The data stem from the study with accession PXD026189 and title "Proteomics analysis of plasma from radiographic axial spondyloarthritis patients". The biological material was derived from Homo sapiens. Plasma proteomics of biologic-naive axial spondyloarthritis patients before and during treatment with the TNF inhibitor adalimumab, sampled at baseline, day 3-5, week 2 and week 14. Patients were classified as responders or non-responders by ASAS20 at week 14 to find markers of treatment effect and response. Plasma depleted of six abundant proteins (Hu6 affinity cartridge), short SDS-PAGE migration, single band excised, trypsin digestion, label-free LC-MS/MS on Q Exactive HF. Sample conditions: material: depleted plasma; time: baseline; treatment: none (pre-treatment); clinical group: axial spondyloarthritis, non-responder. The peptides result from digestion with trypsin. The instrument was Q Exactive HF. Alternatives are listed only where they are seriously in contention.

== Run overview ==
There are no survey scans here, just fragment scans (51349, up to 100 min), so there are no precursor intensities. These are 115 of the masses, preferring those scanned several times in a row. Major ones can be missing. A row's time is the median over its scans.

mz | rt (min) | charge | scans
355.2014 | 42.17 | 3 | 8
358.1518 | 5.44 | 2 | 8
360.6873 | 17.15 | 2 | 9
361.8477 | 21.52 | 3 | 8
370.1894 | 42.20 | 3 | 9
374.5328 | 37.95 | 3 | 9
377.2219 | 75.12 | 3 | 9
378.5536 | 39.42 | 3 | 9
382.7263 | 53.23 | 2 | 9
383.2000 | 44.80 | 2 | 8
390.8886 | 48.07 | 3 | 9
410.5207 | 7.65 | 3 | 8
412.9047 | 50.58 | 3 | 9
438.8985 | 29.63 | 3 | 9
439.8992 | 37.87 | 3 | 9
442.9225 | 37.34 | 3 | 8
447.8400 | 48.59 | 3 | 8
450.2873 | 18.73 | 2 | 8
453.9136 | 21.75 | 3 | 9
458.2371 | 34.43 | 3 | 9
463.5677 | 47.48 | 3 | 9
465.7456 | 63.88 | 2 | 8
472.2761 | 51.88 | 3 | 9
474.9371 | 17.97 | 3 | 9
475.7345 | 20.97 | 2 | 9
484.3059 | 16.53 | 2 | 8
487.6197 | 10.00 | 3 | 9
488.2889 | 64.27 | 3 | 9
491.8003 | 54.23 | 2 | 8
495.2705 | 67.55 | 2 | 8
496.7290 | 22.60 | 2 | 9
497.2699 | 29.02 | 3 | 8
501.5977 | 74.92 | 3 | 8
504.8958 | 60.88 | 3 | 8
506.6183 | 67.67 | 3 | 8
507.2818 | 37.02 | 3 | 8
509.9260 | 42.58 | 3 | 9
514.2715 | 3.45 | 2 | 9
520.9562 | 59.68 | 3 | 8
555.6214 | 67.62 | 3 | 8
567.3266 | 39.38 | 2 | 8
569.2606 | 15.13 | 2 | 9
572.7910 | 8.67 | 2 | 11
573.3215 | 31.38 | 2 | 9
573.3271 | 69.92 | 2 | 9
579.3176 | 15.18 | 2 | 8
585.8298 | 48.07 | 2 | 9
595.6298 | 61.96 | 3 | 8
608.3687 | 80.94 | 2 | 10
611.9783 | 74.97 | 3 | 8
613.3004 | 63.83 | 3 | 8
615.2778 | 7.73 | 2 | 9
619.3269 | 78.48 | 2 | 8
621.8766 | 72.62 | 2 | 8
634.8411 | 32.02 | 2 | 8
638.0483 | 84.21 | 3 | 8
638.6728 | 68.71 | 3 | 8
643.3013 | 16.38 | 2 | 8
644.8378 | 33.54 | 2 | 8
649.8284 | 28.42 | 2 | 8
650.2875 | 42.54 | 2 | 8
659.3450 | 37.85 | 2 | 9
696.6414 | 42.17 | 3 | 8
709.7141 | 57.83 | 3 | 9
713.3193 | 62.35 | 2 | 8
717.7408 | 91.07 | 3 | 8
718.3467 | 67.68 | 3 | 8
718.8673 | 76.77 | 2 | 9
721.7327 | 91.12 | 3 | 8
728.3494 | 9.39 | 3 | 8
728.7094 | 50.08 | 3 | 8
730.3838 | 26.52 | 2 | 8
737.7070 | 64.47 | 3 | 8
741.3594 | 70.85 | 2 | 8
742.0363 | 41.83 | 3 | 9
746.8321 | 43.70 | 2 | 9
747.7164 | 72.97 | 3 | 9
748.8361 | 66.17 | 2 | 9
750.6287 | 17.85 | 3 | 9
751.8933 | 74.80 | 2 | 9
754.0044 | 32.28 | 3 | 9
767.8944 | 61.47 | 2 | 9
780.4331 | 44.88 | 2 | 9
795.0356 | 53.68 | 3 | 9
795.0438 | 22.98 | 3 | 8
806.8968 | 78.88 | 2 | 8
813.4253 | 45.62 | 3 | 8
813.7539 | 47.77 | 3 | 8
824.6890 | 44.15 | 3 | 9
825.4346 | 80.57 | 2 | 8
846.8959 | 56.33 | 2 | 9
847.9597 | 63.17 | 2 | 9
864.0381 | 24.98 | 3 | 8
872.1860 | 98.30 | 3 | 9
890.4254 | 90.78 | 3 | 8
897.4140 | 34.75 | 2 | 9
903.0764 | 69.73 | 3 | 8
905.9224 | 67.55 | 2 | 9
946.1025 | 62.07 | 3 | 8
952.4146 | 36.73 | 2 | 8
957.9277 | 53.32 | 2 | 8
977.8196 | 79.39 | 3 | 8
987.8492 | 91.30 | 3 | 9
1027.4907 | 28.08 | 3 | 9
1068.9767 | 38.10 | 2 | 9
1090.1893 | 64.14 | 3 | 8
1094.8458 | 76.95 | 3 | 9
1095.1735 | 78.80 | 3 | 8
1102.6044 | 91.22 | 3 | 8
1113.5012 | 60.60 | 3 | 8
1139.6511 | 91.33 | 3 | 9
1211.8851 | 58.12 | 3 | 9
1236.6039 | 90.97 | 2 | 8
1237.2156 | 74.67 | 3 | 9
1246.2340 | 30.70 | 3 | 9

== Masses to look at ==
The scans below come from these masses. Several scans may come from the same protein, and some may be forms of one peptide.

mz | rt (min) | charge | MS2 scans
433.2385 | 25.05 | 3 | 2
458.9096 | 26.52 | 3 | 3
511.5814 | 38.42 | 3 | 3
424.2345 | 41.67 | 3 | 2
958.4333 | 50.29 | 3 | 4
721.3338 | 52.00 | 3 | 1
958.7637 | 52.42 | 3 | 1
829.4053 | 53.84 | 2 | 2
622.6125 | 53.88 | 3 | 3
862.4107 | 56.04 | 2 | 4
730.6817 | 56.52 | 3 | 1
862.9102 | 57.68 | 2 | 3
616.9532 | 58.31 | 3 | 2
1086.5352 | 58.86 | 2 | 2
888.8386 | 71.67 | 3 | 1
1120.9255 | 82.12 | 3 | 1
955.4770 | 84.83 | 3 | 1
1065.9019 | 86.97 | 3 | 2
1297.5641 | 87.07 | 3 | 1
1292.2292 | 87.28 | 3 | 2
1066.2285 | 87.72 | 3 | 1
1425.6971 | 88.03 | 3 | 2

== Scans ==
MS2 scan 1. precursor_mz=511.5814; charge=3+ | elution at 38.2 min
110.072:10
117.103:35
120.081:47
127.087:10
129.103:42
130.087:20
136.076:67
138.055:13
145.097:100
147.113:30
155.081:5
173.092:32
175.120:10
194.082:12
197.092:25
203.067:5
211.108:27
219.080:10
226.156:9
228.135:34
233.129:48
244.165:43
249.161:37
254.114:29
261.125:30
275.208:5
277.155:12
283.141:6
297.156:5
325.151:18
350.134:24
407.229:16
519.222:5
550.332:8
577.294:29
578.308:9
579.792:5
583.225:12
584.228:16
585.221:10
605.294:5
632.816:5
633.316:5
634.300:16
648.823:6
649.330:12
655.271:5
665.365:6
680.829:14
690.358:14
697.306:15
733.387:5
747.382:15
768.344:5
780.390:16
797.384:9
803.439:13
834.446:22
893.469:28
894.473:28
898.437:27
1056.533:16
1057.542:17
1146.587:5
Candidates:
1. TASDFITKM(ox)DYPK [99%]
Protein: Gelsolin (GSN, P06396)
Peak assignments:
m/z 145.10: a(2)
m/z 136.08: imm Y
m/z 120.08: imm F
m/z 244.17: y(2)
m/z 129.10: y(1)-H2O
m/z 173.09: b(2)
m/z 147.11: y(1)
m/z 898.44: y(7)
m/z 350.13: int. SDF
m/z 130.09: y(1)-NH3
m/z 407.23: y(3)
m/z 680.83: y(11)^2+
m/z 797.38: y(6)
m/z 226.16: y(2)-H2O
m/z 648.82: y(11)-CH4SO^2+
m/z 733.39: y(6)-CH4SO
m/z 579.79: y(9)^2+
m/z 155.08: b(2)-H2O
m/z 605.29: y(5)-CH4SO

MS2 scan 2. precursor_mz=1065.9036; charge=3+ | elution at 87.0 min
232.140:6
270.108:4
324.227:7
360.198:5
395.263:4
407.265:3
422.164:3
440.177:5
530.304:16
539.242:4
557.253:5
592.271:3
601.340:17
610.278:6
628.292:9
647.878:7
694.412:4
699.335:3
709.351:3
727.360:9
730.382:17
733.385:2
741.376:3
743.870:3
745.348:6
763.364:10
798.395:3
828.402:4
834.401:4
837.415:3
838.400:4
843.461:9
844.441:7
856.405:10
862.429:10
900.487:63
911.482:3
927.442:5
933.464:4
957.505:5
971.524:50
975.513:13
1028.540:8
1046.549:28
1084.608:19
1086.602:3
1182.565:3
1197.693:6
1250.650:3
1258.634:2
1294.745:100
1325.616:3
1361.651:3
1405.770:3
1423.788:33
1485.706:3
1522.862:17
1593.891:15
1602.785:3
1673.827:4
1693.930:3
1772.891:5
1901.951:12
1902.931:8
Candidates:
1. EGKEYGVVLAPDGSTVAVEPLLAGLEAGLQGR [99%]
Protein: N-acetylmuramoyl-L-alanine amidase (PGLYRP2, Q96PD5)
Peak assignments:
m/z 1294.75: y(13)
m/z 900.49: y(9)
m/z 971.52: y(10)
m/z 1423.79: y(14)
m/z 1046.55: b(10)
m/z 1084.61: y(11)
m/z 730.38: y(7)
m/z 1522.86: y(15)
m/z 601.34: y(6)
m/z 530.30: y(5)
m/z 1593.89: y(16)
m/z 975.51: b(9)
m/z 1901.95: b(19)
m/z 763.36: b(7)
m/z 862.43: b(8)
m/z 843.46: y(8)
m/z 1028.54: b(10)-H2O
m/z 647.88: y(13)^2+
m/z 324.23: int. PLL
m/z 1197.69: y(12)
m/z 745.35: b(7)-H2O
m/z 232.14: y(2)
m/z 557.25: int. PDGSTV
m/z 1772.89: b(18)
m/z 360.20: y(3)
m/z 957.51: b(9)-H2O
m/z 270.11: int. PDG
m/z 1673.83: b(17)
m/z 395.26: int. PLLA
m/z 1602.79: b(16)
m/z 837.42: b(17)^2+
m/z 1485.71: b(15)-H2O
m/z 1405.77: y(14)-H2O
m/z 1258.63: b(12)

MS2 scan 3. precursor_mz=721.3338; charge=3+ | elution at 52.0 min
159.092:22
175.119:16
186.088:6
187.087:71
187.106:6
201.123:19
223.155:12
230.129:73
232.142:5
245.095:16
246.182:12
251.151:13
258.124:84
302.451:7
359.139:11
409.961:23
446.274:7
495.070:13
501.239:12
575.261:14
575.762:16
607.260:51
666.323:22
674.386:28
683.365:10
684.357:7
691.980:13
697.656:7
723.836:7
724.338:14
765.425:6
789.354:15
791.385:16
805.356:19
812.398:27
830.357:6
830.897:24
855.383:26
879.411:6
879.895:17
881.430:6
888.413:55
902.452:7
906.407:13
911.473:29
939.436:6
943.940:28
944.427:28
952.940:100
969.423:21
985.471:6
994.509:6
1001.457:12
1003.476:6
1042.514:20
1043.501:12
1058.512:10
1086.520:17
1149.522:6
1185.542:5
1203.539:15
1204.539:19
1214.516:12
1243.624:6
Candidates:
1. AWEDTLDKYC(cam)DREYAVK [99%]
Protein: Extracellular matrix protein 1 (ECM1, Q16610)
Peak assignments:
m/z 952.94: y(15)^2+
m/z 258.12: b(2)
m/z 230.13: a(2)
m/z 888.41: y(14)^2+
m/z 944.43: y(15)-NH3^2+
m/z 943.94: y(15)-H2O^2+
m/z 830.90: y(13)^2+
m/z 159.09: imm W
m/z 666.32: y(10)^2+
m/z 1204.54: y(9) M+1
m/z 879.90: y(14)-NH3^2+
m/z 1203.54: y(9)
m/z 246.18: y(2)
m/z 697.66: y(16)^3+
m/z 723.84: y(11)^2+
m/z 879.41: y(14)-H2O^2+
m/z 765.43: y(6)
m/z 1185.54: y(9)-H2O

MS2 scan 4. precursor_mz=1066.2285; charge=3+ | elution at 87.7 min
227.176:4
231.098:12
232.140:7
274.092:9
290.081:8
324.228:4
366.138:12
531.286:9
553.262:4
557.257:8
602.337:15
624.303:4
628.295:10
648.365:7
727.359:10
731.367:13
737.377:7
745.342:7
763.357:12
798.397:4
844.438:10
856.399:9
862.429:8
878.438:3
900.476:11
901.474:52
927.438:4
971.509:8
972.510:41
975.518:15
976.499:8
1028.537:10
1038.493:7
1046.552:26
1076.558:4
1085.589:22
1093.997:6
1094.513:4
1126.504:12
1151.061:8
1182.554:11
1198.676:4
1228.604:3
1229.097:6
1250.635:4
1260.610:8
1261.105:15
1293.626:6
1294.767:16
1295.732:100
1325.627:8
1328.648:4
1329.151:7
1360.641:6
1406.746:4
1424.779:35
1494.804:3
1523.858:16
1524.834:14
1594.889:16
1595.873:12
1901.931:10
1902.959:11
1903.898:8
Compared with scan 2, the neutral mass is about 0.97 Da heavier. Recurring here: scan 2's b(7), b(8), b(9), b(10), b(19) and y(2). Shifted by that mass: scan 2's y(5) to 531.29, y(7) to 731.37, y(8) to 844.44, y(9) to 901.47, y(10) to 972.51.
Candidates:
1. EGKEYGVVLAPDGSTVAVEPLLAGLEAGLQ(deam)GR [95%]
Protein: N-acetylmuramoyl-L-alanine amidase (PGLYRP2, Q96PD5)
Peak assignments:
m/z 1295.73: y(13)
m/z 901.47: y(9)
m/z 972.51: y(10)
m/z 1424.78: y(14)
m/z 1046.55: b(10)
m/z 1085.59: y(11)
m/z 1523.86: y(15)
m/z 1594.89: y(16)
m/z 975.52: b(9)
m/z 602.34: y(6)
m/z 731.37: y(7)
m/z 763.36: b(7)
m/z 844.44: y(8)
m/z 1901.93: b(19)
m/z 1028.54: b(10)-H2O
m/z 531.29: y(5)
m/z 862.43: b(8)
m/z 557.26: int. PDGSTV
m/z 745.34: b(7)-H2O
m/z 648.37: y(13)^2+
m/z 232.14: y(2)
m/z 324.23: int. PLL
m/z 1198.68: y(12)
m/z 227.18: int. LL
m/z 1406.75: y(14)-H2O
m/z 878.44: b(18)-NH3^2+

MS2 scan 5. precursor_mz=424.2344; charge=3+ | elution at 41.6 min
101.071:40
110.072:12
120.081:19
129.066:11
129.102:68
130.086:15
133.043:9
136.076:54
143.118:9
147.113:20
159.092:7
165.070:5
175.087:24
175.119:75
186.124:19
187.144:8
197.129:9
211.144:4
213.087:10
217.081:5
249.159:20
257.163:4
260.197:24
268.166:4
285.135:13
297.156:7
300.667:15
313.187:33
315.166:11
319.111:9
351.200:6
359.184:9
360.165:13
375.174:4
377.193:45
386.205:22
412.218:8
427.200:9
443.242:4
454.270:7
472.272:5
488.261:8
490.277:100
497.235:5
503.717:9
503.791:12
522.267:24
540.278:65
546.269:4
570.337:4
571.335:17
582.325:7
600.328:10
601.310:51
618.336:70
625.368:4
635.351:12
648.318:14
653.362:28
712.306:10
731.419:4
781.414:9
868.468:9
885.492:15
Candidates:
1. AGKEPGLQIW(ox)R [90%]
Protein: Gelsolin (GSN, P06396)
Peak assignments:
m/z 490.28: y(3)
m/z 175.12: y(1)
m/z 618.34: y(4)
m/z 540.28: b(6)
m/z 601.31: y(4)-NH3
m/z 377.19: y(2)
m/z 101.07: a(2)
m/z 653.36: b(7)
m/z 522.27: b(6)-H2O
m/z 386.21: b(4)
m/z 120.08: b(3)-H2O^2+
m/z 186.12: int. GK
m/z 885.49: y(7)
m/z 360.17: y(2)-NH3
m/z 635.35: b(7)-H2O
m/z 129.07: b(2)
m/z 315.17: int. GKE
m/z 600.33: y(10)^2+
m/z 868.47: y(7)-NH3
m/z 359.18: y(2)-H2O
m/z 781.41: b(8)
m/z 412.22: int. GKEP
m/z 159.09: imm W
m/z 297.16: int. GKE-H2O
m/z 257.16: b(3)
m/z 268.17: int. PGL
m/z 731.42: y(5)
m/z 625.37: a(7)

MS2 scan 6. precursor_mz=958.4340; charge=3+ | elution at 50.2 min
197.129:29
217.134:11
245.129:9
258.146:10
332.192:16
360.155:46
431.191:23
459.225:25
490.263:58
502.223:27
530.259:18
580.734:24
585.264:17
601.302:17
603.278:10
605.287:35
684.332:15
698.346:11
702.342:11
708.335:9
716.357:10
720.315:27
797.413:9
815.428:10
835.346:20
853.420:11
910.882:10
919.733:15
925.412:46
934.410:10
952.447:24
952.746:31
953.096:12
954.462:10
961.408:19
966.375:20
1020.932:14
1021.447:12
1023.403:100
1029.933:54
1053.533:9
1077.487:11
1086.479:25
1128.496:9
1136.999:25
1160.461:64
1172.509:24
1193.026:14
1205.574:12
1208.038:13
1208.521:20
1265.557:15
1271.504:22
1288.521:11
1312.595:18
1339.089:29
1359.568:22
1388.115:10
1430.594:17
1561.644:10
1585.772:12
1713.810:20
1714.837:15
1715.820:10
Candidates:
1. VPFDAATLHTSTAMAAQHGMDDDGTGQK [99%]
Protein: Gelsolin (GSN, P06396)
Peak assignments:
m/z 1023.40: y(10)
m/z 1160.46: y(11)
m/z 490.26: y(5)
m/z 1029.93: y(20)^2+
m/z 925.41: y(27)^3+
m/z 360.16: int. PFD
m/z 605.29: y(6)
m/z 952.75: prec-NH3^3+
m/z 1339.09: y(26)^2+
m/z 197.13: b(2)
m/z 720.32: y(7)
m/z 459.23: b(4)
m/z 1086.48: y(21)^2+
m/z 1137.00: y(22)^2+
m/z 580.73: y(11)^2+
m/z 1172.51: y(23)^2+
m/z 431.19: int. PFDA
m/z 1271.50: y(12)-NH3
m/z 1359.57: y(13)
m/z 835.35: y(8)
m/z 966.38: y(9)
m/z 1713.81: b(17)
m/z 961.41: y(19)^2+
m/z 530.26: b(5)
m/z 601.30: b(6)
m/z 1430.59: y(14)
m/z 332.19: y(3)
m/z 684.33: b(7)-H2O
m/z 1265.56: y(25)^2+
m/z 1020.93: y(20)-H2O^2+
m/z 1208.04: y(24)^2+
m/z 1585.77: b(16)
m/z 1288.52: y(12)
m/z 217.13: int. PF-CO
m/z 1077.49: b(21)^2+
m/z 702.34: b(7)
m/z 910.88: y(18)^2+
m/z 954.46: b(19)^2+
m/z 1561.64: y(15)
m/z 603.28: int. PFDAAT
m/z 815.43: b(8)
m/z 258.15: y(2)-NH3
m/z 1053.53: b(10)
m/z 797.41: b(8)-H2O
m/z 1128.50: y(22)-NH3^2+
m/z 245.13: int. PF

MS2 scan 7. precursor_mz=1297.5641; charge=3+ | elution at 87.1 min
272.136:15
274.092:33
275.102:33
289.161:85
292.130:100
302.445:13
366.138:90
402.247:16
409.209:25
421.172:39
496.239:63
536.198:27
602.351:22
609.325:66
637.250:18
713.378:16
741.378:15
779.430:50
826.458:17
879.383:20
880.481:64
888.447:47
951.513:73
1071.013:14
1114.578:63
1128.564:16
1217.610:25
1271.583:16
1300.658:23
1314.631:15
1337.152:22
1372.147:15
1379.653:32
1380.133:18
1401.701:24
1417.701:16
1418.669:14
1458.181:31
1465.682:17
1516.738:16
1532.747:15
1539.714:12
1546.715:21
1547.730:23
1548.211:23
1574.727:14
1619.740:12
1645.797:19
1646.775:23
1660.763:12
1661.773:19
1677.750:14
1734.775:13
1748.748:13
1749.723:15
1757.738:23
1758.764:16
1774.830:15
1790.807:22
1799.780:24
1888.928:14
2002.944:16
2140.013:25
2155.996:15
Candidates: unassigned

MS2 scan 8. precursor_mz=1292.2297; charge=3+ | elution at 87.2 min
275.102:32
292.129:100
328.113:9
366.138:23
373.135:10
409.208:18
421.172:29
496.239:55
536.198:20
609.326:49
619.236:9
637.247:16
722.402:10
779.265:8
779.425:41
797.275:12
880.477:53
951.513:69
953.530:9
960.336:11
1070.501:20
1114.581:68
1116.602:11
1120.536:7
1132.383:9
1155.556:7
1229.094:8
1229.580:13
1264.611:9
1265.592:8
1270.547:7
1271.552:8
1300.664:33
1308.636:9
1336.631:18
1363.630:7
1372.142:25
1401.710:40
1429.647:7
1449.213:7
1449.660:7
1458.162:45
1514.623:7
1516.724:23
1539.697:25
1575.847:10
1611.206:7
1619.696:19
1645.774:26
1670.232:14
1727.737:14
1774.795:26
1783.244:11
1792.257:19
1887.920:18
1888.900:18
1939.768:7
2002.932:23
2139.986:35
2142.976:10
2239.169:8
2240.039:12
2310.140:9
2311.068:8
Candidates:
1. YQEDTC(cam)YGDAGSAFAVHDLEEDTWYATGILSFDK [99%]
Protein: Haptoglobin (HP, P00738)
Peak assignments:
m/z 292.13: b(2)
m/z 951.51: y(9)
m/z 1114.58: y(10)
m/z 496.24: y(4)
m/z 880.48: y(8)
m/z 609.33: y(5)
m/z 1458.16: y(27)^2+
m/z 779.43: y(7)
m/z 1401.71: y(12)
m/z 2139.99: y(18)
m/z 1300.66: y(11)
m/z 275.10: b(2)-NH3
m/z 421.17: b(3)
m/z 1645.77: y(14)
m/z 1774.80: y(15)
m/z 1539.70: y(28)^2+
m/z 1372.14: y(25)^2+
m/z 2002.93: y(17)
m/z 1516.72: y(13)
m/z 1070.50: y(18)^2+
m/z 536.20: b(4)
m/z 1792.26: y(32)^2+
m/z 1619.70: y(29)^2+
m/z 1336.63: y(24)^2+
m/z 1887.92: y(16)
m/z 409.21: y(3)
m/z 637.25: b(5)
m/z 1670.23: y(30)^2+
m/z 1727.74: y(31)^2+
m/z 797.28: b(6)
m/z 960.34: b(7)
m/z 1783.24: y(32)-H2O^2+
m/z 373.14: int. QED
m/z 722.40: y(6)
m/z 619.24: b(5)-H2O
m/z 1132.38: b(9)
m/z 1264.61: y(22)^2+
m/z 1229.09: y(21)^2+
m/z 779.27: b(6)-H2O
m/z 1429.65: y(26)^2+
m/z 1155.56: y(20)^2+
m/z 1611.21: y(29)-NH3^2+
m/z 1363.63: y(25)-NH3^2+
m/z 1449.66: y(27)-NH3^2+

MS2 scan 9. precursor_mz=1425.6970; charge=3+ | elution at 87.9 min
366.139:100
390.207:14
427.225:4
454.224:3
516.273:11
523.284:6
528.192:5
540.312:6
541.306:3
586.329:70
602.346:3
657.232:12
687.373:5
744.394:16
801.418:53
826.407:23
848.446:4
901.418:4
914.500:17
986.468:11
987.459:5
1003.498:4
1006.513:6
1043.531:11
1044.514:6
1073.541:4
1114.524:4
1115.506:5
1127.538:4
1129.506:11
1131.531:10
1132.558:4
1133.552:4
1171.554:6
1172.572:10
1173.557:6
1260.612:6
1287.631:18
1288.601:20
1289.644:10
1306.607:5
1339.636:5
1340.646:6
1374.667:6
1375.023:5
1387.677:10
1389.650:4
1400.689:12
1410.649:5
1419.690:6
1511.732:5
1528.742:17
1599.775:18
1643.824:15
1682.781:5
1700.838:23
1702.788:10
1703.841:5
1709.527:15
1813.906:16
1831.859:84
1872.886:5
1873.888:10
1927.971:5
Candidates:
1. QGQIIYNWQ(deam)GAQSTQDEVAASAILTAQLDEELGGTPVQSR with an M+1 precursor [30%]
2. QGQIIYNWQ(deam)GAQ(deam)STQDEVAASAILTAQLDEELGGTPVQSR [25%]
3. QGQIIYN(deam)WQGAQ(deam)STQDEVAASAILTAQLDEELGGTPVQSR [20%]
4. QGQIIYNWQGAQSTQ(deam)DEVAASAILTAQLDEELGGTPVQSR with an M+1 precursor [5%]
Protein: Gelsolin (GSN, P06396), if the peptide is right
Peak assignments, assuming the first:
m/z 586.33: y(5)
m/z 801.42: y(8)
m/z 1700.84: y(16)
m/z 1287.63: y(12)
m/z 1599.78: y(15)
m/z 1528.74: y(14)
m/z 914.50: y(9)
m/z 1813.91: y(17)
m/z 744.39: y(7)
m/z 390.21: y(3)
m/z 1400.69: y(13)
m/z 986.47: b(8)-NH3
m/z 1043.53: y(10)
m/z 1172.57: y(11)
m/z 540.31: b(5)
m/z 523.28: b(5)-NH3
m/z 1419.69: prec-NH3^3+
m/z 1260.61: b(11)
m/z 1171.55: b(10)-H2O
m/z 1340.65: y(26)-H2O^2+
m/z 1115.51: b(9)-NH3
m/z 1511.73: y(14)-NH3
m/z 687.37: y(6)
m/z 1003.50: b(8)
m/z 1133.55: b(9) M+1
m/z 427.23: b(4)
m/z 1114.52: b(9)-H2O
m/z 1132.56: b(9)

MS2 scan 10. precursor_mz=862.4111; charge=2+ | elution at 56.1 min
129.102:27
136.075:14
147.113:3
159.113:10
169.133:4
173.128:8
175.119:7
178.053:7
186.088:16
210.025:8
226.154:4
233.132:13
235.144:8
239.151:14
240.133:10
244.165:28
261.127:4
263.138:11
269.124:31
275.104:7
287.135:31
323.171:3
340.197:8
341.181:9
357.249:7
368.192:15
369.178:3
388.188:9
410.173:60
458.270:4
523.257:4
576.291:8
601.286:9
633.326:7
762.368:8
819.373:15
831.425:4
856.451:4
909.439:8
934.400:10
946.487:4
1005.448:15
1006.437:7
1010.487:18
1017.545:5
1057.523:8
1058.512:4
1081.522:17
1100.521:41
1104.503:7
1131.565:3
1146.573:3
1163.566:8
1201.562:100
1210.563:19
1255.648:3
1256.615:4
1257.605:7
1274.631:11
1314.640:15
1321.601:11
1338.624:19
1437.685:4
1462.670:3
Candidates:
1. YVM(ox)LPVADQDQC(cam)IR [99%]
Protein: Haptoglobin (HP, P00738)
Peak assignments:
m/z 1201.56: y(10)
m/z 410.17: b(3)
m/z 1005.45: y(8)
m/z 1314.64: y(11)
m/z 819.37: y(6)
m/z 136.08: imm Y
m/z 263.14: b(2)
m/z 934.40: y(7)
m/z 601.29: y(10)^2+
m/z 235.14: a(2)
m/z 576.29: y(4)
m/z 175.12: y(1)
m/z 1104.50: y(9)
m/z 523.26: b(4)

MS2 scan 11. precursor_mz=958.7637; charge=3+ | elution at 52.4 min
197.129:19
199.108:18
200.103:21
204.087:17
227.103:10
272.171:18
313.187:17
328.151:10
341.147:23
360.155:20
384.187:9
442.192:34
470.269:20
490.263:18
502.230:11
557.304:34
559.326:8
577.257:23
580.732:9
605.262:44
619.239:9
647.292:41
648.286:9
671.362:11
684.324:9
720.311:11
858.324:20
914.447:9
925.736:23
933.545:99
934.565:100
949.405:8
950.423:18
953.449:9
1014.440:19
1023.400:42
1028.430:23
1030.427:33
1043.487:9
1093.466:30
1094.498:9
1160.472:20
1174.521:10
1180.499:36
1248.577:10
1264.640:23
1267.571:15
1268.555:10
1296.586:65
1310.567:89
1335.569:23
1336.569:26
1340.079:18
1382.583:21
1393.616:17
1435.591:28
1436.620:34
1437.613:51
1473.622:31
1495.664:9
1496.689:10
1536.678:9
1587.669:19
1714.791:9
Candidates:
1. VPFDAATLHTSTAMAAQ(deam)HGMDDDGTGQK [40%]
2. VPFDAATLHTSTAMAAQHGMDDDGTGQK with an M+1 precursor [10%]
Protein: Gelsolin (GSN, P06396), if the peptide is right
Peak assignments, assuming the first:
m/z 1023.40: y(10)
m/z 1030.43: y(20)^2+
m/z 925.74: y(27)^3+
m/z 1160.47: y(11)
m/z 197.13: b(2)
m/z 490.26: y(5)
m/z 720.31: y(7)
m/z 1714.79: b(17)
m/z 580.73: y(11)^2+
m/z 684.32: b(7)-H2O

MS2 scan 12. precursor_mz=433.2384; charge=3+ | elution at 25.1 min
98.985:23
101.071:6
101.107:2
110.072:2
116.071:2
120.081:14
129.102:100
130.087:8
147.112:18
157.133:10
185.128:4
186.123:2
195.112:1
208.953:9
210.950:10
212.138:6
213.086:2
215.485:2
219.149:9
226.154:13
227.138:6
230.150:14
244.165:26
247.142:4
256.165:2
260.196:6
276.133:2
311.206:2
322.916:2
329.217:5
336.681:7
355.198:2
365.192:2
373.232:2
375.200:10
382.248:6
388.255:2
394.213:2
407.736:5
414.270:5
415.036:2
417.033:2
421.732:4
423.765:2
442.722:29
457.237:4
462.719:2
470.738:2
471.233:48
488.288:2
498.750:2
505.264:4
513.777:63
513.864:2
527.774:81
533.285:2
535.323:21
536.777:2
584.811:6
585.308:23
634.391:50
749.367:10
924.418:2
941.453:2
Candidates:
1. PDRFRPDGLPK [99%]
Protein: Serum amyloid A-4 protein (SAA4, P35542)
Peak assignments:
m/z 129.10: y(1)-H2O
m/z 527.77: b(9)^2+
m/z 471.23: b(8)^2+
m/z 442.72: b(7)^2+
m/z 244.17: y(2)
m/z 147.11: y(1)
m/z 120.08: imm F
m/z 226.15: y(2)-H2O
m/z 130.09: y(1)-NH3
m/z 336.68: b(5)^2+
m/z 227.14: y(2)-NH3
m/z 414.27: y(4)
m/z 101.11: imm K
m/z 462.72: b(8)-NH3^2+
m/z 213.09: b(2)
m/z 941.45: b(8)

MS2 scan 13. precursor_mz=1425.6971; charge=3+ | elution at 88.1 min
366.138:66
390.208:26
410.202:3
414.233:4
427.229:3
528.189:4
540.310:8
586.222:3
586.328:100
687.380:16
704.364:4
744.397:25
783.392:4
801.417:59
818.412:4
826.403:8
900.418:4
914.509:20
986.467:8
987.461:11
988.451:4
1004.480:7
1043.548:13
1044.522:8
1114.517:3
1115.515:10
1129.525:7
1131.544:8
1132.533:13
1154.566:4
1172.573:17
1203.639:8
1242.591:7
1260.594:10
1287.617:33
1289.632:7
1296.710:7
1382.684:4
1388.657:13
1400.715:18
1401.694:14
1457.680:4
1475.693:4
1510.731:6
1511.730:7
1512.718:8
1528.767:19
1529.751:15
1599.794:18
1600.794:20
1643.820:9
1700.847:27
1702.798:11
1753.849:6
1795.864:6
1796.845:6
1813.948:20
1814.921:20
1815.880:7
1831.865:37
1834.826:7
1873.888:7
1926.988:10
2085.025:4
Candidates:
1. QGQIIYN(deam)WQGAQSTQ(deam)DEVAASAILTAQLDEELGGTPVQSR [90%]
Protein: Gelsolin (GSN, P06396)
Peak assignments:
m/z 586.33: y(5)
m/z 801.42: y(8)
m/z 1287.62: y(12)
m/z 1700.85: y(16)
m/z 390.21: y(3)
m/z 744.40: y(7)
m/z 914.51: y(9)
m/z 1600.79: y(15) M+1
m/z 1813.95: y(17)
m/z 1528.77: y(14)
m/z 1400.72: y(13)
m/z 1599.79: y(15)
m/z 1172.57: y(11)
m/z 687.38: y(6)
m/z 1043.55: y(10)
m/z 1132.53: b(9)
m/z 1388.66: b(12)
m/z 987.46: b(8)-NH3
m/z 1926.99: y(18)
m/z 1115.52: b(9)-NH3
m/z 1260.59: b(11)
m/z 540.31: b(5)
m/z 986.47: b(8)-H2O
m/z 1511.73: y(14)-NH3
m/z 1242.59: b(11)-H2O
m/z 1004.48: b(8)
m/z 1510.73: y(14)-H2O
m/z 414.23: int. LTAQ
m/z 1154.57: y(11)-H2O
m/z 1457.68: b(13)-H2O
m/z 1382.68: y(13)-H2O
m/z 1475.69: b(13)
m/z 818.41: b(7)
m/z 427.23: b(4)
m/z 1114.52: b(9)-H2O
m/z 410.20: b(4)-NH3

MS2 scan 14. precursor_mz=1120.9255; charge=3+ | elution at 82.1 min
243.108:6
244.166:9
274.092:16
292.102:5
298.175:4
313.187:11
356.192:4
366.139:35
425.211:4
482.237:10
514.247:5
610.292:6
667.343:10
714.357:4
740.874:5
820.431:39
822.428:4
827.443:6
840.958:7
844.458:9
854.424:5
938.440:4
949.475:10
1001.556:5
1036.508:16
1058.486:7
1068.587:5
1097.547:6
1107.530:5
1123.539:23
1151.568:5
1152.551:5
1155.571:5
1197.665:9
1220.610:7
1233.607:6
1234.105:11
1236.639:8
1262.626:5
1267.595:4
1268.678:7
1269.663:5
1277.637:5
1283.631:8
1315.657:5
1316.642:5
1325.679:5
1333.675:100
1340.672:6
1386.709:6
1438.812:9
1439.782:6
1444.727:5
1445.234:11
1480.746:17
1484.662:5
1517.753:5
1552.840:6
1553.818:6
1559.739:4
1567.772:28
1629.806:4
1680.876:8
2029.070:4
Candidates:
1. IAQWQSLKLEAGINQLSFPLSSEPIQGSYR [99%]
Protein: Pregnancy zone protein (PZP, P20742)
Peak assignments:
m/z 1333.68: y(12)
m/z 820.43: y(7)
m/z 1567.77: y(14)
m/z 1123.54: y(10)
m/z 1480.75: y(13)
m/z 1036.51: y(9)
m/z 313.19: b(3)
m/z 667.34: y(12)^2+
m/z 482.24: y(4)
m/z 949.48: y(8)
m/z 1438.81: b(13)
m/z 1197.67: b(10)
m/z 1680.88: prec^2+
m/z 840.96: b(15)^2+
m/z 610.29: y(5)
m/z 1552.84: b(14)
m/z 827.44: b(7)
m/z 243.11: int. NQ
m/z 1316.64: y(12)-NH3
m/z 1315.66: y(12)-H2O
m/z 740.87: y(13)^2+
m/z 298.18: int. PLS
m/z 714.36: b(6)
m/z 425.21: y(3)
m/z 356.19: int. INQ

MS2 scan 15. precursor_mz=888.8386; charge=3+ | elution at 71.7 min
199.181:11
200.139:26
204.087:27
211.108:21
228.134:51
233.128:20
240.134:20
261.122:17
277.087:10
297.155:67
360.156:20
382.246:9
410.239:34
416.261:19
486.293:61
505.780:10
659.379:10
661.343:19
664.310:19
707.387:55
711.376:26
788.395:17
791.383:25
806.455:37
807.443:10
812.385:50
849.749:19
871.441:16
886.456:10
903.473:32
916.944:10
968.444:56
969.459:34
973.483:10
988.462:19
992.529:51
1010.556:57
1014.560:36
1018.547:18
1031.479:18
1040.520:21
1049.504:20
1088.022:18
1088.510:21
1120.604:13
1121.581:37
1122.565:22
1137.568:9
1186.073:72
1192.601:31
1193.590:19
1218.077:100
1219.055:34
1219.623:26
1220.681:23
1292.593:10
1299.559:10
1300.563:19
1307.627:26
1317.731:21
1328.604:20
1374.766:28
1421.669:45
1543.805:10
Candidates:
1. LLPAQLPAEKEVGPPLPQEAVPLQ(deam)K with an M+1 precursor [80%]
Protein: Extracellular matrix protein 1 (ECM1, Q16610), if the peptide is right
Peak assignments:
m/z 486.29: y(4)
m/z 1010.56: y(9)
m/z 992.53: y(9)-H2O
m/z 1014.56: y(19)^2+
m/z 1374.77: y(13)
m/z 1220.68: y(11)
m/z 1317.73: y(12)
m/z 199.18: a(2)
m/z 505.78: y(9)^2+
m/z 659.38: y(12)^2+

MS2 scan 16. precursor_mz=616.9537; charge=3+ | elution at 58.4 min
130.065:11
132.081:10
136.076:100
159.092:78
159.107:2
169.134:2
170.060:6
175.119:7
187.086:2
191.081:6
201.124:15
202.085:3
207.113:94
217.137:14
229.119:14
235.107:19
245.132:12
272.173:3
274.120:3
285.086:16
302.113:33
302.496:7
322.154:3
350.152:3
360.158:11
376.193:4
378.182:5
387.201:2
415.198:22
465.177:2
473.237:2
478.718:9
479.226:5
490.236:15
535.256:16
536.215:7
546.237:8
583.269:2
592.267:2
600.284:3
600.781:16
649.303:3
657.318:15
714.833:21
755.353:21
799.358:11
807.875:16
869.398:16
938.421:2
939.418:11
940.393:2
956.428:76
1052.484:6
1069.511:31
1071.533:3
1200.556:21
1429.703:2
Candidates:
1. AYWDIMISNHQNSNR [99%]
Protein: Serum amyloid A-4 protein (SAA4, P35542)
Peak assignments:
m/z 136.08: imm Y
m/z 207.11: a(2)
m/z 159.09: imm W
m/z 956.43: y(8)
m/z 302.11: int. WD
m/z 1069.51: y(9)
m/z 415.20: int. WDI
m/z 1200.56: y(10)
m/z 755.35: y(6)
m/z 714.83: y(12)^2+
m/z 235.11: b(2)
m/z 869.40: y(7)
m/z 600.78: y(10)^2+
m/z 535.26: y(9)^2+
m/z 807.88: y(13)^2+
m/z 201.12: int. IS
m/z 490.24: y(4)
m/z 657.32: y(11)^2+
m/z 217.14: int. IM-CO
m/z 229.12: int. DI
m/z 245.13: int. IM
m/z 360.16: int. DIM
m/z 799.36: y(13)-NH3^2+
m/z 478.72: y(8)^2+
m/z 546.24: int. WDIM
m/z 175.12: y(1)
m/z 536.22: b(4)
m/z 1052.48: y(9)-NH3
m/z 378.18: y(6)^2+
m/z 376.19: y(3)
m/z 649.30: b(5)
m/z 350.15: int. YW
m/z 322.15: int. YW-CO
m/z 600.28: y(5)-H2O
m/z 274.12: int. WD-CO
m/z 938.42: y(8)-H2O
m/z 592.27: y(10)-NH3^2+
m/z 465.18: int. YWD

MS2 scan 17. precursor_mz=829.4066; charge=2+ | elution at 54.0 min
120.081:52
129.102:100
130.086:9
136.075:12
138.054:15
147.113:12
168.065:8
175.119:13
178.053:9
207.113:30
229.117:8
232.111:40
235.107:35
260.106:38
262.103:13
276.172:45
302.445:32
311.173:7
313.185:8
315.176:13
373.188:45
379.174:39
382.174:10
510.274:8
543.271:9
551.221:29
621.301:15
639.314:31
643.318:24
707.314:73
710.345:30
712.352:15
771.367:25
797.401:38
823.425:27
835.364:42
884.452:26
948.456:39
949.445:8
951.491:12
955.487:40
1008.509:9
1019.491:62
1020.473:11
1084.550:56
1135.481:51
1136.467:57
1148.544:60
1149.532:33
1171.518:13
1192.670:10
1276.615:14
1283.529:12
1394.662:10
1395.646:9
Candidates:
1. SFFKEALQGVGDM(ox)GR [99%]
Protein: Serum amyloid A-4 protein (SAA4, P35542)
Peak assignments:
m/z 707.31: y(7)
m/z 1019.49: y(10)
m/z 1148.54: y(11)
m/z 120.08: imm F
m/z 276.17: int. FK
m/z 835.36: y(8)
m/z 955.49: y(10)-CH4SO
m/z 948.46: y(9)
m/z 379.17: y(3)
m/z 797.40: prec-CH4SO^2+
m/z 235.11: b(2)
m/z 639.31: b(5)
m/z 710.35: b(6)
m/z 207.11: a(2)
m/z 551.22: y(5)
m/z 823.43: b(7)
m/z 884.45: y(9)-CH4SO
m/z 643.32: y(7)-CH4SO
m/z 621.30: b(5)-H2O
m/z 712.35: y(13)^2+
m/z 1276.62: y(12)
m/z 315.18: y(3)-CH4SO
m/z 175.12: y(1)
m/z 951.49: b(8)
m/z 382.17: b(3)
m/z 1008.51: b(9)
m/z 510.27: b(4)
m/z 313.19: int. ALQ

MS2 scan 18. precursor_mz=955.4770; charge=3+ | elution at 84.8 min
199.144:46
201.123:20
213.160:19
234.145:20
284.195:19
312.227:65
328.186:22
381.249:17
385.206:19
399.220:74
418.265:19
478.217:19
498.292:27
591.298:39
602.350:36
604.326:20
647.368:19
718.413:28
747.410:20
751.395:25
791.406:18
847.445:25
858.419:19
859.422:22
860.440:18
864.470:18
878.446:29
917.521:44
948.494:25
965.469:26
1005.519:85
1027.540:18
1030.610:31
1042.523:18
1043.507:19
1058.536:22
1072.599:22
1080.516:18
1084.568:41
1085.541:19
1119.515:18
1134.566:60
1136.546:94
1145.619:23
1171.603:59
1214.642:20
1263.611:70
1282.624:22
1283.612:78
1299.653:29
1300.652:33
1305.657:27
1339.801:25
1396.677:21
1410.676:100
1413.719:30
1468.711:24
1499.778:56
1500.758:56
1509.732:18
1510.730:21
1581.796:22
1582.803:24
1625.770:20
Candidates:
1. SRVYLQGLIDC(cam)YLFGNSSTVLEDSK [99%]
Protein: Serum amyloid A-4 protein (SAA4, P35542)
Peak assignments:
m/z 1136.55: y(11)
m/z 1283.61: y(12)
m/z 399.22: int. GLID
m/z 917.52: b(8)
m/z 591.30: y(5)
m/z 1030.61: b(9)
m/z 878.45: y(8)
m/z 1305.66: b(11)
m/z 965.47: y(9)
m/z 1468.71: b(12)
m/z 1582.80: b(13) M+1
m/z 1145.62: b(10)
m/z 1581.80: b(13)
m/z 1396.68: y(13)
m/z 747.41: b(6)
m/z 234.15: y(2)
m/z 478.22: y(4)
m/z 284.20: int. GLI
m/z 1119.52: y(11)-NH3
m/z 860.44: y(8)-H2O
m/z 791.41: y(7)

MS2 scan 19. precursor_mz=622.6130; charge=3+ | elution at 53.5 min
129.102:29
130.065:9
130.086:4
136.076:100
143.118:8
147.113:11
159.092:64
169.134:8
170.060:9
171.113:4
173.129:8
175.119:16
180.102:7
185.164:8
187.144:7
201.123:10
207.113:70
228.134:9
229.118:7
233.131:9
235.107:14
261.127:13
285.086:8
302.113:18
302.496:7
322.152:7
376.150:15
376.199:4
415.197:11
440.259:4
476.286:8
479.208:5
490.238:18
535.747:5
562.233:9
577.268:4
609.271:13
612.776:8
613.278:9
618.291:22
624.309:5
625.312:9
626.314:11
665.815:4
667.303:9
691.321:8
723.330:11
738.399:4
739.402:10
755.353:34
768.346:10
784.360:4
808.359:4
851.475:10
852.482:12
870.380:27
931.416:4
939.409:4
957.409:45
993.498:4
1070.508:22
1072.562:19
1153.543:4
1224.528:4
Compared with scan 16, this peptide measures about 16.98 Da heavier. The peaks in common include that scan's b(2), y(1), y(3), y(4) and y(6). Moved by the same mass, divided by the ion's charge: scan 16's y(10)^2+ to 609.27, y(11)^2+ to 665.82, y(12)^2+ to 723.33.
Candidates:
1. AYWDIM(ox)ISN(deam)HQNSNR [98%]
Protein: Serum amyloid A-4 protein (SAA4, P35542)
Peak assignments:
m/z 136.08: imm Y
m/z 207.11: a(2)
m/z 159.09: imm W
m/z 957.41: y(8)
m/z 755.35: y(6)
m/z 870.38: y(7)
m/z 1070.51: y(9)
m/z 618.29: y(5)
m/z 302.11: int. WD
m/z 490.24: y(4)
m/z 175.12: y(1)
m/z 235.11: b(2)
m/z 261.13: int. IM(ox)
m/z 609.27: y(10)^2+
m/z 415.20: int. WDI
m/z 723.33: y(12)^2+
m/z 201.12: int. IS
m/z 562.23: int. WDIM(ox)
m/z 233.13: int. IM(ox)-CO
m/z 173.13: int. IS-CO
m/z 691.32: y(12)-CH4SO^2+
m/z 229.12: int. DI
m/z 535.75: y(9)^2+
m/z 479.21: y(8)^2+
m/z 577.27: y(10)-CH4SO^2+
m/z 939.41: y(8)-H2O
m/z 376.20: y(3)
m/z 665.82: y(11)^2+

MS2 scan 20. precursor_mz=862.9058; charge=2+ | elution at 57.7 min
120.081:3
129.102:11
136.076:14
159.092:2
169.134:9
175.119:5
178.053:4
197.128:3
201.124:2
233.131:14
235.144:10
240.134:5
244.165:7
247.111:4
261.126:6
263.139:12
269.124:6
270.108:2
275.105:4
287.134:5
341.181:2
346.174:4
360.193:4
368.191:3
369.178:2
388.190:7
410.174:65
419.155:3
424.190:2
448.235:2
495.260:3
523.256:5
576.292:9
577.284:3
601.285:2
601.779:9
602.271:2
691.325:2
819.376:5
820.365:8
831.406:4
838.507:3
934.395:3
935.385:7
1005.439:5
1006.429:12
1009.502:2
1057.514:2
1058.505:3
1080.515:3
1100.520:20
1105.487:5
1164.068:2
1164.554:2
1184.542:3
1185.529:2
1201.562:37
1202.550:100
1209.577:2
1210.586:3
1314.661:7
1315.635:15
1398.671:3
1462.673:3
Against scan 10, the neutral mass is about 0.99 Da heavier. The peaks in common include scan 10's b(2), b(3), b(4), y(1) and y(4). Moved by the same mass: scan 10's y(6) to 820.37, y(7) to 935.39, y(8) to 1006.43, y(9) to 1105.49, y(10) to 1202.55.
Candidates:
1. YVM(ox)LPVADQ(deam)DQC(cam)IR [95%]
Protein: Haptoglobin (HP, P00738)
Peak assignments:
m/z 1202.55: y(10)
m/z 410.17: b(3)
m/z 1315.64: y(11)
m/z 233.13: int. M(ox)L-CO
m/z 136.08: imm Y
m/z 263.14: b(2)
m/z 1006.43: y(8)
m/z 235.14: a(2)
m/z 601.78: y(10)^2+
m/z 576.29: y(4)
m/z 169.13: int. PV-CO
m/z 820.37: y(6)
m/z 935.39: y(7)
m/z 261.13: int. M(ox)L
m/z 175.12: y(1)
m/z 1105.49: y(9)
m/z 523.26: b(4)
m/z 247.11: int. VM(ox)
m/z 346.17: b(3)-CH4SO
m/z 360.19: int. VM(ox)L
m/z 197.13: int. PV
m/z 1184.54: y(10)-H2O
m/z 1462.67: y(12)
m/z 1398.67: y(12)-CH4SO
m/z 691.33: y(5)
m/z 1185.53: y(10)-NH3
m/z 448.24: y(3)

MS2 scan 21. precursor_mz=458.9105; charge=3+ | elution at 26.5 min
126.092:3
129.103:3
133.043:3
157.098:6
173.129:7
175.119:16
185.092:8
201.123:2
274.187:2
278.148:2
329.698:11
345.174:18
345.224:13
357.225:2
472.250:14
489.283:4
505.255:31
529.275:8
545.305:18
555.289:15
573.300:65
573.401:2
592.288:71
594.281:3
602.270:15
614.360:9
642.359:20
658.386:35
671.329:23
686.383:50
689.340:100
Candidates:
1. TVRDTLPSC(cam)AVR [99%]
Protein: N-acetylmuramoyl-L-alanine amidase (PGLYRP2, Q96PD5)
Peak assignments:
m/z 689.34: y(6)
m/z 592.29: y(5)
m/z 573.30: b(5)
m/z 686.38: b(6)
m/z 658.39: a(6)
m/z 505.26: y(4)
m/z 671.33: y(6)-H2O
m/z 345.17: y(6)^2+
m/z 545.31: a(5)
m/z 175.12: y(1)
m/z 555.29: b(5)-H2O
m/z 472.25: b(4)
m/z 345.22: y(3)
m/z 185.09: int. PS
m/z 173.13: a(2)
m/z 157.10: int. PS-CO
m/z 133.04: imm C(cam)
m/z 278.15: b(5)-H2O^2+
m/z 357.23: b(3)
m/z 274.19: y(2)
m/z 201.12: b(2)

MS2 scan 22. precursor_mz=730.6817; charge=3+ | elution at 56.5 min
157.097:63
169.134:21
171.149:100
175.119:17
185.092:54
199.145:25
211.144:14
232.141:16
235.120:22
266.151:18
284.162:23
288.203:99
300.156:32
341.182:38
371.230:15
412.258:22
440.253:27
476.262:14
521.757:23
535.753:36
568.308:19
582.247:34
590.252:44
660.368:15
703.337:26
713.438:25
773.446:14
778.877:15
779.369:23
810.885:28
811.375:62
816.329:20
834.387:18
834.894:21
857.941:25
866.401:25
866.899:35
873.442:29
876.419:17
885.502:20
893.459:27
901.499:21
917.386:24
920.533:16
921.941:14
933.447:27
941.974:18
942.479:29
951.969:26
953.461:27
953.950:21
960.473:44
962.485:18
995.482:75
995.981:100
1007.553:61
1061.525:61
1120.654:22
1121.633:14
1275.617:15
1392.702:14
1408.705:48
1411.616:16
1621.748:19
Candidates:
1. SPVGVQPILN(deam)EHTFC(cam)AGM(ox)SK with an M+1 precursor [85%]
Protein: Haptoglobin (HP, P00738)
Peak assignments:
m/z 157.10: a(2)
m/z 811.38: y(14)^2+
m/z 185.09: b(2)
m/z 341.18: b(4)
m/z 866.90: y(15)-NH3^2+
m/z 440.25: b(5)
m/z 953.46: y(17)^2+
m/z 866.40: y(15)-H2O^2+
m/z 917.39: y(8)
m/z 284.16: b(3)
m/z 779.37: y(14)-CH4SO^2+
m/z 412.26: a(5)
m/z 816.33: y(7)
m/z 1621.75: y(14)
m/z 568.31: b(6)
m/z 266.15: b(3)-H2O
m/z 876.42: b(16)^2+
m/z 1411.62: y(12)

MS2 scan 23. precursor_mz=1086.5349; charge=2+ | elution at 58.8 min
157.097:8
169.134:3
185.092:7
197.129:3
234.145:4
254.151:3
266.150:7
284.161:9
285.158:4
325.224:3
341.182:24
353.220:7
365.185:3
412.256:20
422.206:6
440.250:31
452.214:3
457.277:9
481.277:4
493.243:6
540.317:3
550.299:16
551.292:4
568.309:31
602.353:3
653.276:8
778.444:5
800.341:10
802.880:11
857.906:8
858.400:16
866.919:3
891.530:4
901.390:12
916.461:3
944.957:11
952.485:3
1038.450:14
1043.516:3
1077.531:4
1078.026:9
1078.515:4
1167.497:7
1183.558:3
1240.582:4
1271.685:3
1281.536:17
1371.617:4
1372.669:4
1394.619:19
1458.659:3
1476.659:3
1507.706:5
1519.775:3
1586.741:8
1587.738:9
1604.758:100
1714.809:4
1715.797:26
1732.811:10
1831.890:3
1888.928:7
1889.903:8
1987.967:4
Candidates:
1. SPVGVQPILNEHTFC(cam)AGMSK [99%]
Protein: Haptoglobin (HP, P00738)
Peak assignments:
m/z 1604.76: y(14)
m/z 568.31: b(6)
m/z 440.25: b(5)
m/z 1715.80: y(15)-NH3
m/z 341.18: b(4)
m/z 412.26: a(5)
m/z 1394.62: y(12)
m/z 1281.54: y(11)
m/z 858.40: y(15)-NH3^2+
m/z 550.30: b(6)-H2O
m/z 1038.45: y(9)
m/z 901.39: y(8)
m/z 802.88: y(14)^2+
m/z 944.96: y(17)^2+
m/z 800.34: y(7)
m/z 1732.81: y(15)
m/z 284.16: b(3)
m/z 1587.74: y(14)-NH3
m/z 1078.03: prec-NH3^2+
m/z 857.91: y(15)-H2O^2+
m/z 653.28: y(6)
m/z 157.10: a(2)
m/z 1586.74: y(14)-H2O
m/z 185.09: b(2)
m/z 266.15: b(3)-H2O
m/z 353.22: int. PVGV
m/z 1167.50: y(10)
m/z 493.24: y(5)
m/z 422.21: y(4)
m/z 778.44: b(8)
m/z 1507.71: y(13)
m/z 481.28: int. PVGVQ
m/z 234.15: y(2)
m/z 1077.53: prec-H2O^2+
m/z 1714.81: y(15)-H2O
m/z 1987.97: y(18)
m/z 891.53: b(9)
m/z 285.16: int. GVQ
m/z 365.19: y(3)
m/z 169.13: int. PV-CO
m/z 540.32: a(6)
m/z 866.92: y(15)^2+
m/z 1271.69: b(12)
m/z 1831.89: y(16)
m/z 1519.78: b(14)
m/z 254.15: int. PVG
m/z 197.13: int. PV

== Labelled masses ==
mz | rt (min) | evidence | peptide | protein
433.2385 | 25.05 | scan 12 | PDRFRPDGLPK | SAA4
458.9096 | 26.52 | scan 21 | TVRDTLPSC(cam)AVR | PGLYRP2
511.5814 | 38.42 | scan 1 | TASDFITKM(ox)DYPK | GSN
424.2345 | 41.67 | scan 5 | AGKEPGLQIW(ox)R | GSN
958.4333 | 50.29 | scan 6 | VPFDAATLHTSTAMAAQHGMDDDGTGQK | GSN
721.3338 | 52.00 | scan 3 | AWEDTLDKYC(cam)DREYAVK | ECM1
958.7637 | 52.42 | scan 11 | VPFDAATLHTSTAMAAQ(deam)HGMDDDGTGQK (only a guess) | GSN, if the peptide is right
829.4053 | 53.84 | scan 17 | SFFKEALQGVGDM(ox)GR | SAA4
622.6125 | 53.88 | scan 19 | AYWDIM(ox)ISN(deam)HQNSNR | SAA4
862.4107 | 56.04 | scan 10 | YVM(ox)LPVADQDQC(cam)IR | HP
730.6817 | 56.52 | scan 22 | SPVGVQPILN(deam)EHTFC(cam)AGM(ox)SK with an M+1 precursor | HP
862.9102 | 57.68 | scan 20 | YVM(ox)LPVADQ(deam)DQC(cam)IR | HP
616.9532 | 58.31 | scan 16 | AYWDIMISNHQNSNR | SAA4
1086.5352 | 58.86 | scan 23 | SPVGVQPILNEHTFC(cam)AGMSK | HP
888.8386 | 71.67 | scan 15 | LLPAQLPAEKEVGPPLPQEAVPLQ(deam)K with an M+1 precursor (uncertain) | ECM1, if the peptide is right
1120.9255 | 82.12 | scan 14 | IAQWQSLKLEAGINQLSFPLSSEPIQGSYR | PZP
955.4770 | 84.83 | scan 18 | SRVYLQGLIDC(cam)YLFGNSSTVLEDSK | SAA4
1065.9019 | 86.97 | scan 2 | EGKEYGVVLAPDGSTVAVEPLLAGLEAGLQGR | PGLYRP2
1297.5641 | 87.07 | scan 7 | not assigned | -
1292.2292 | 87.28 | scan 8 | YQEDTC(cam)YGDAGSAFAVHDLEEDTWYATGILSFDK | HP
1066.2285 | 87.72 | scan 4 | EGKEYGVVLAPDGSTVAVEPLLAGLEAGLQ(deam)GR | PGLYRP2
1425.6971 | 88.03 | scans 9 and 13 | QGQIIYN(deam)WQGAQSTQ(deam)DEVAASAILTAQLDEELGGTPVQSR | GSN

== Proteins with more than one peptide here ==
- Scans 1, 5, 6 and 13: 4 peptides of Gelsolin (GSN, P06396). These scans cover residues 62-72, 361-373, 420-447 and 486-525 of its 782 residues. Scans 9 and 11 may belong here too.
- Scans 2, 4 and 21: 2 peptides of N-acetylmuramoyl-L-alanine amidase (PGLYRP2, Q96PD5). These scans cover residues 104-135 and 498-509 of its 576 residues.
- Scans 8, 10, 20, 22 and 23: 3 peptides of Haptoglobin (HP, P00738). These scans cover residues 298-311 and 326-379 of its 406 residues.
- Scans 12, 16, 17, 18 and 19: 4 peptides of Serum amyloid A-4 protein (SAA4, P35542). These scans cover residues 23-52, 79-103 and 118-128 of its 130 residues.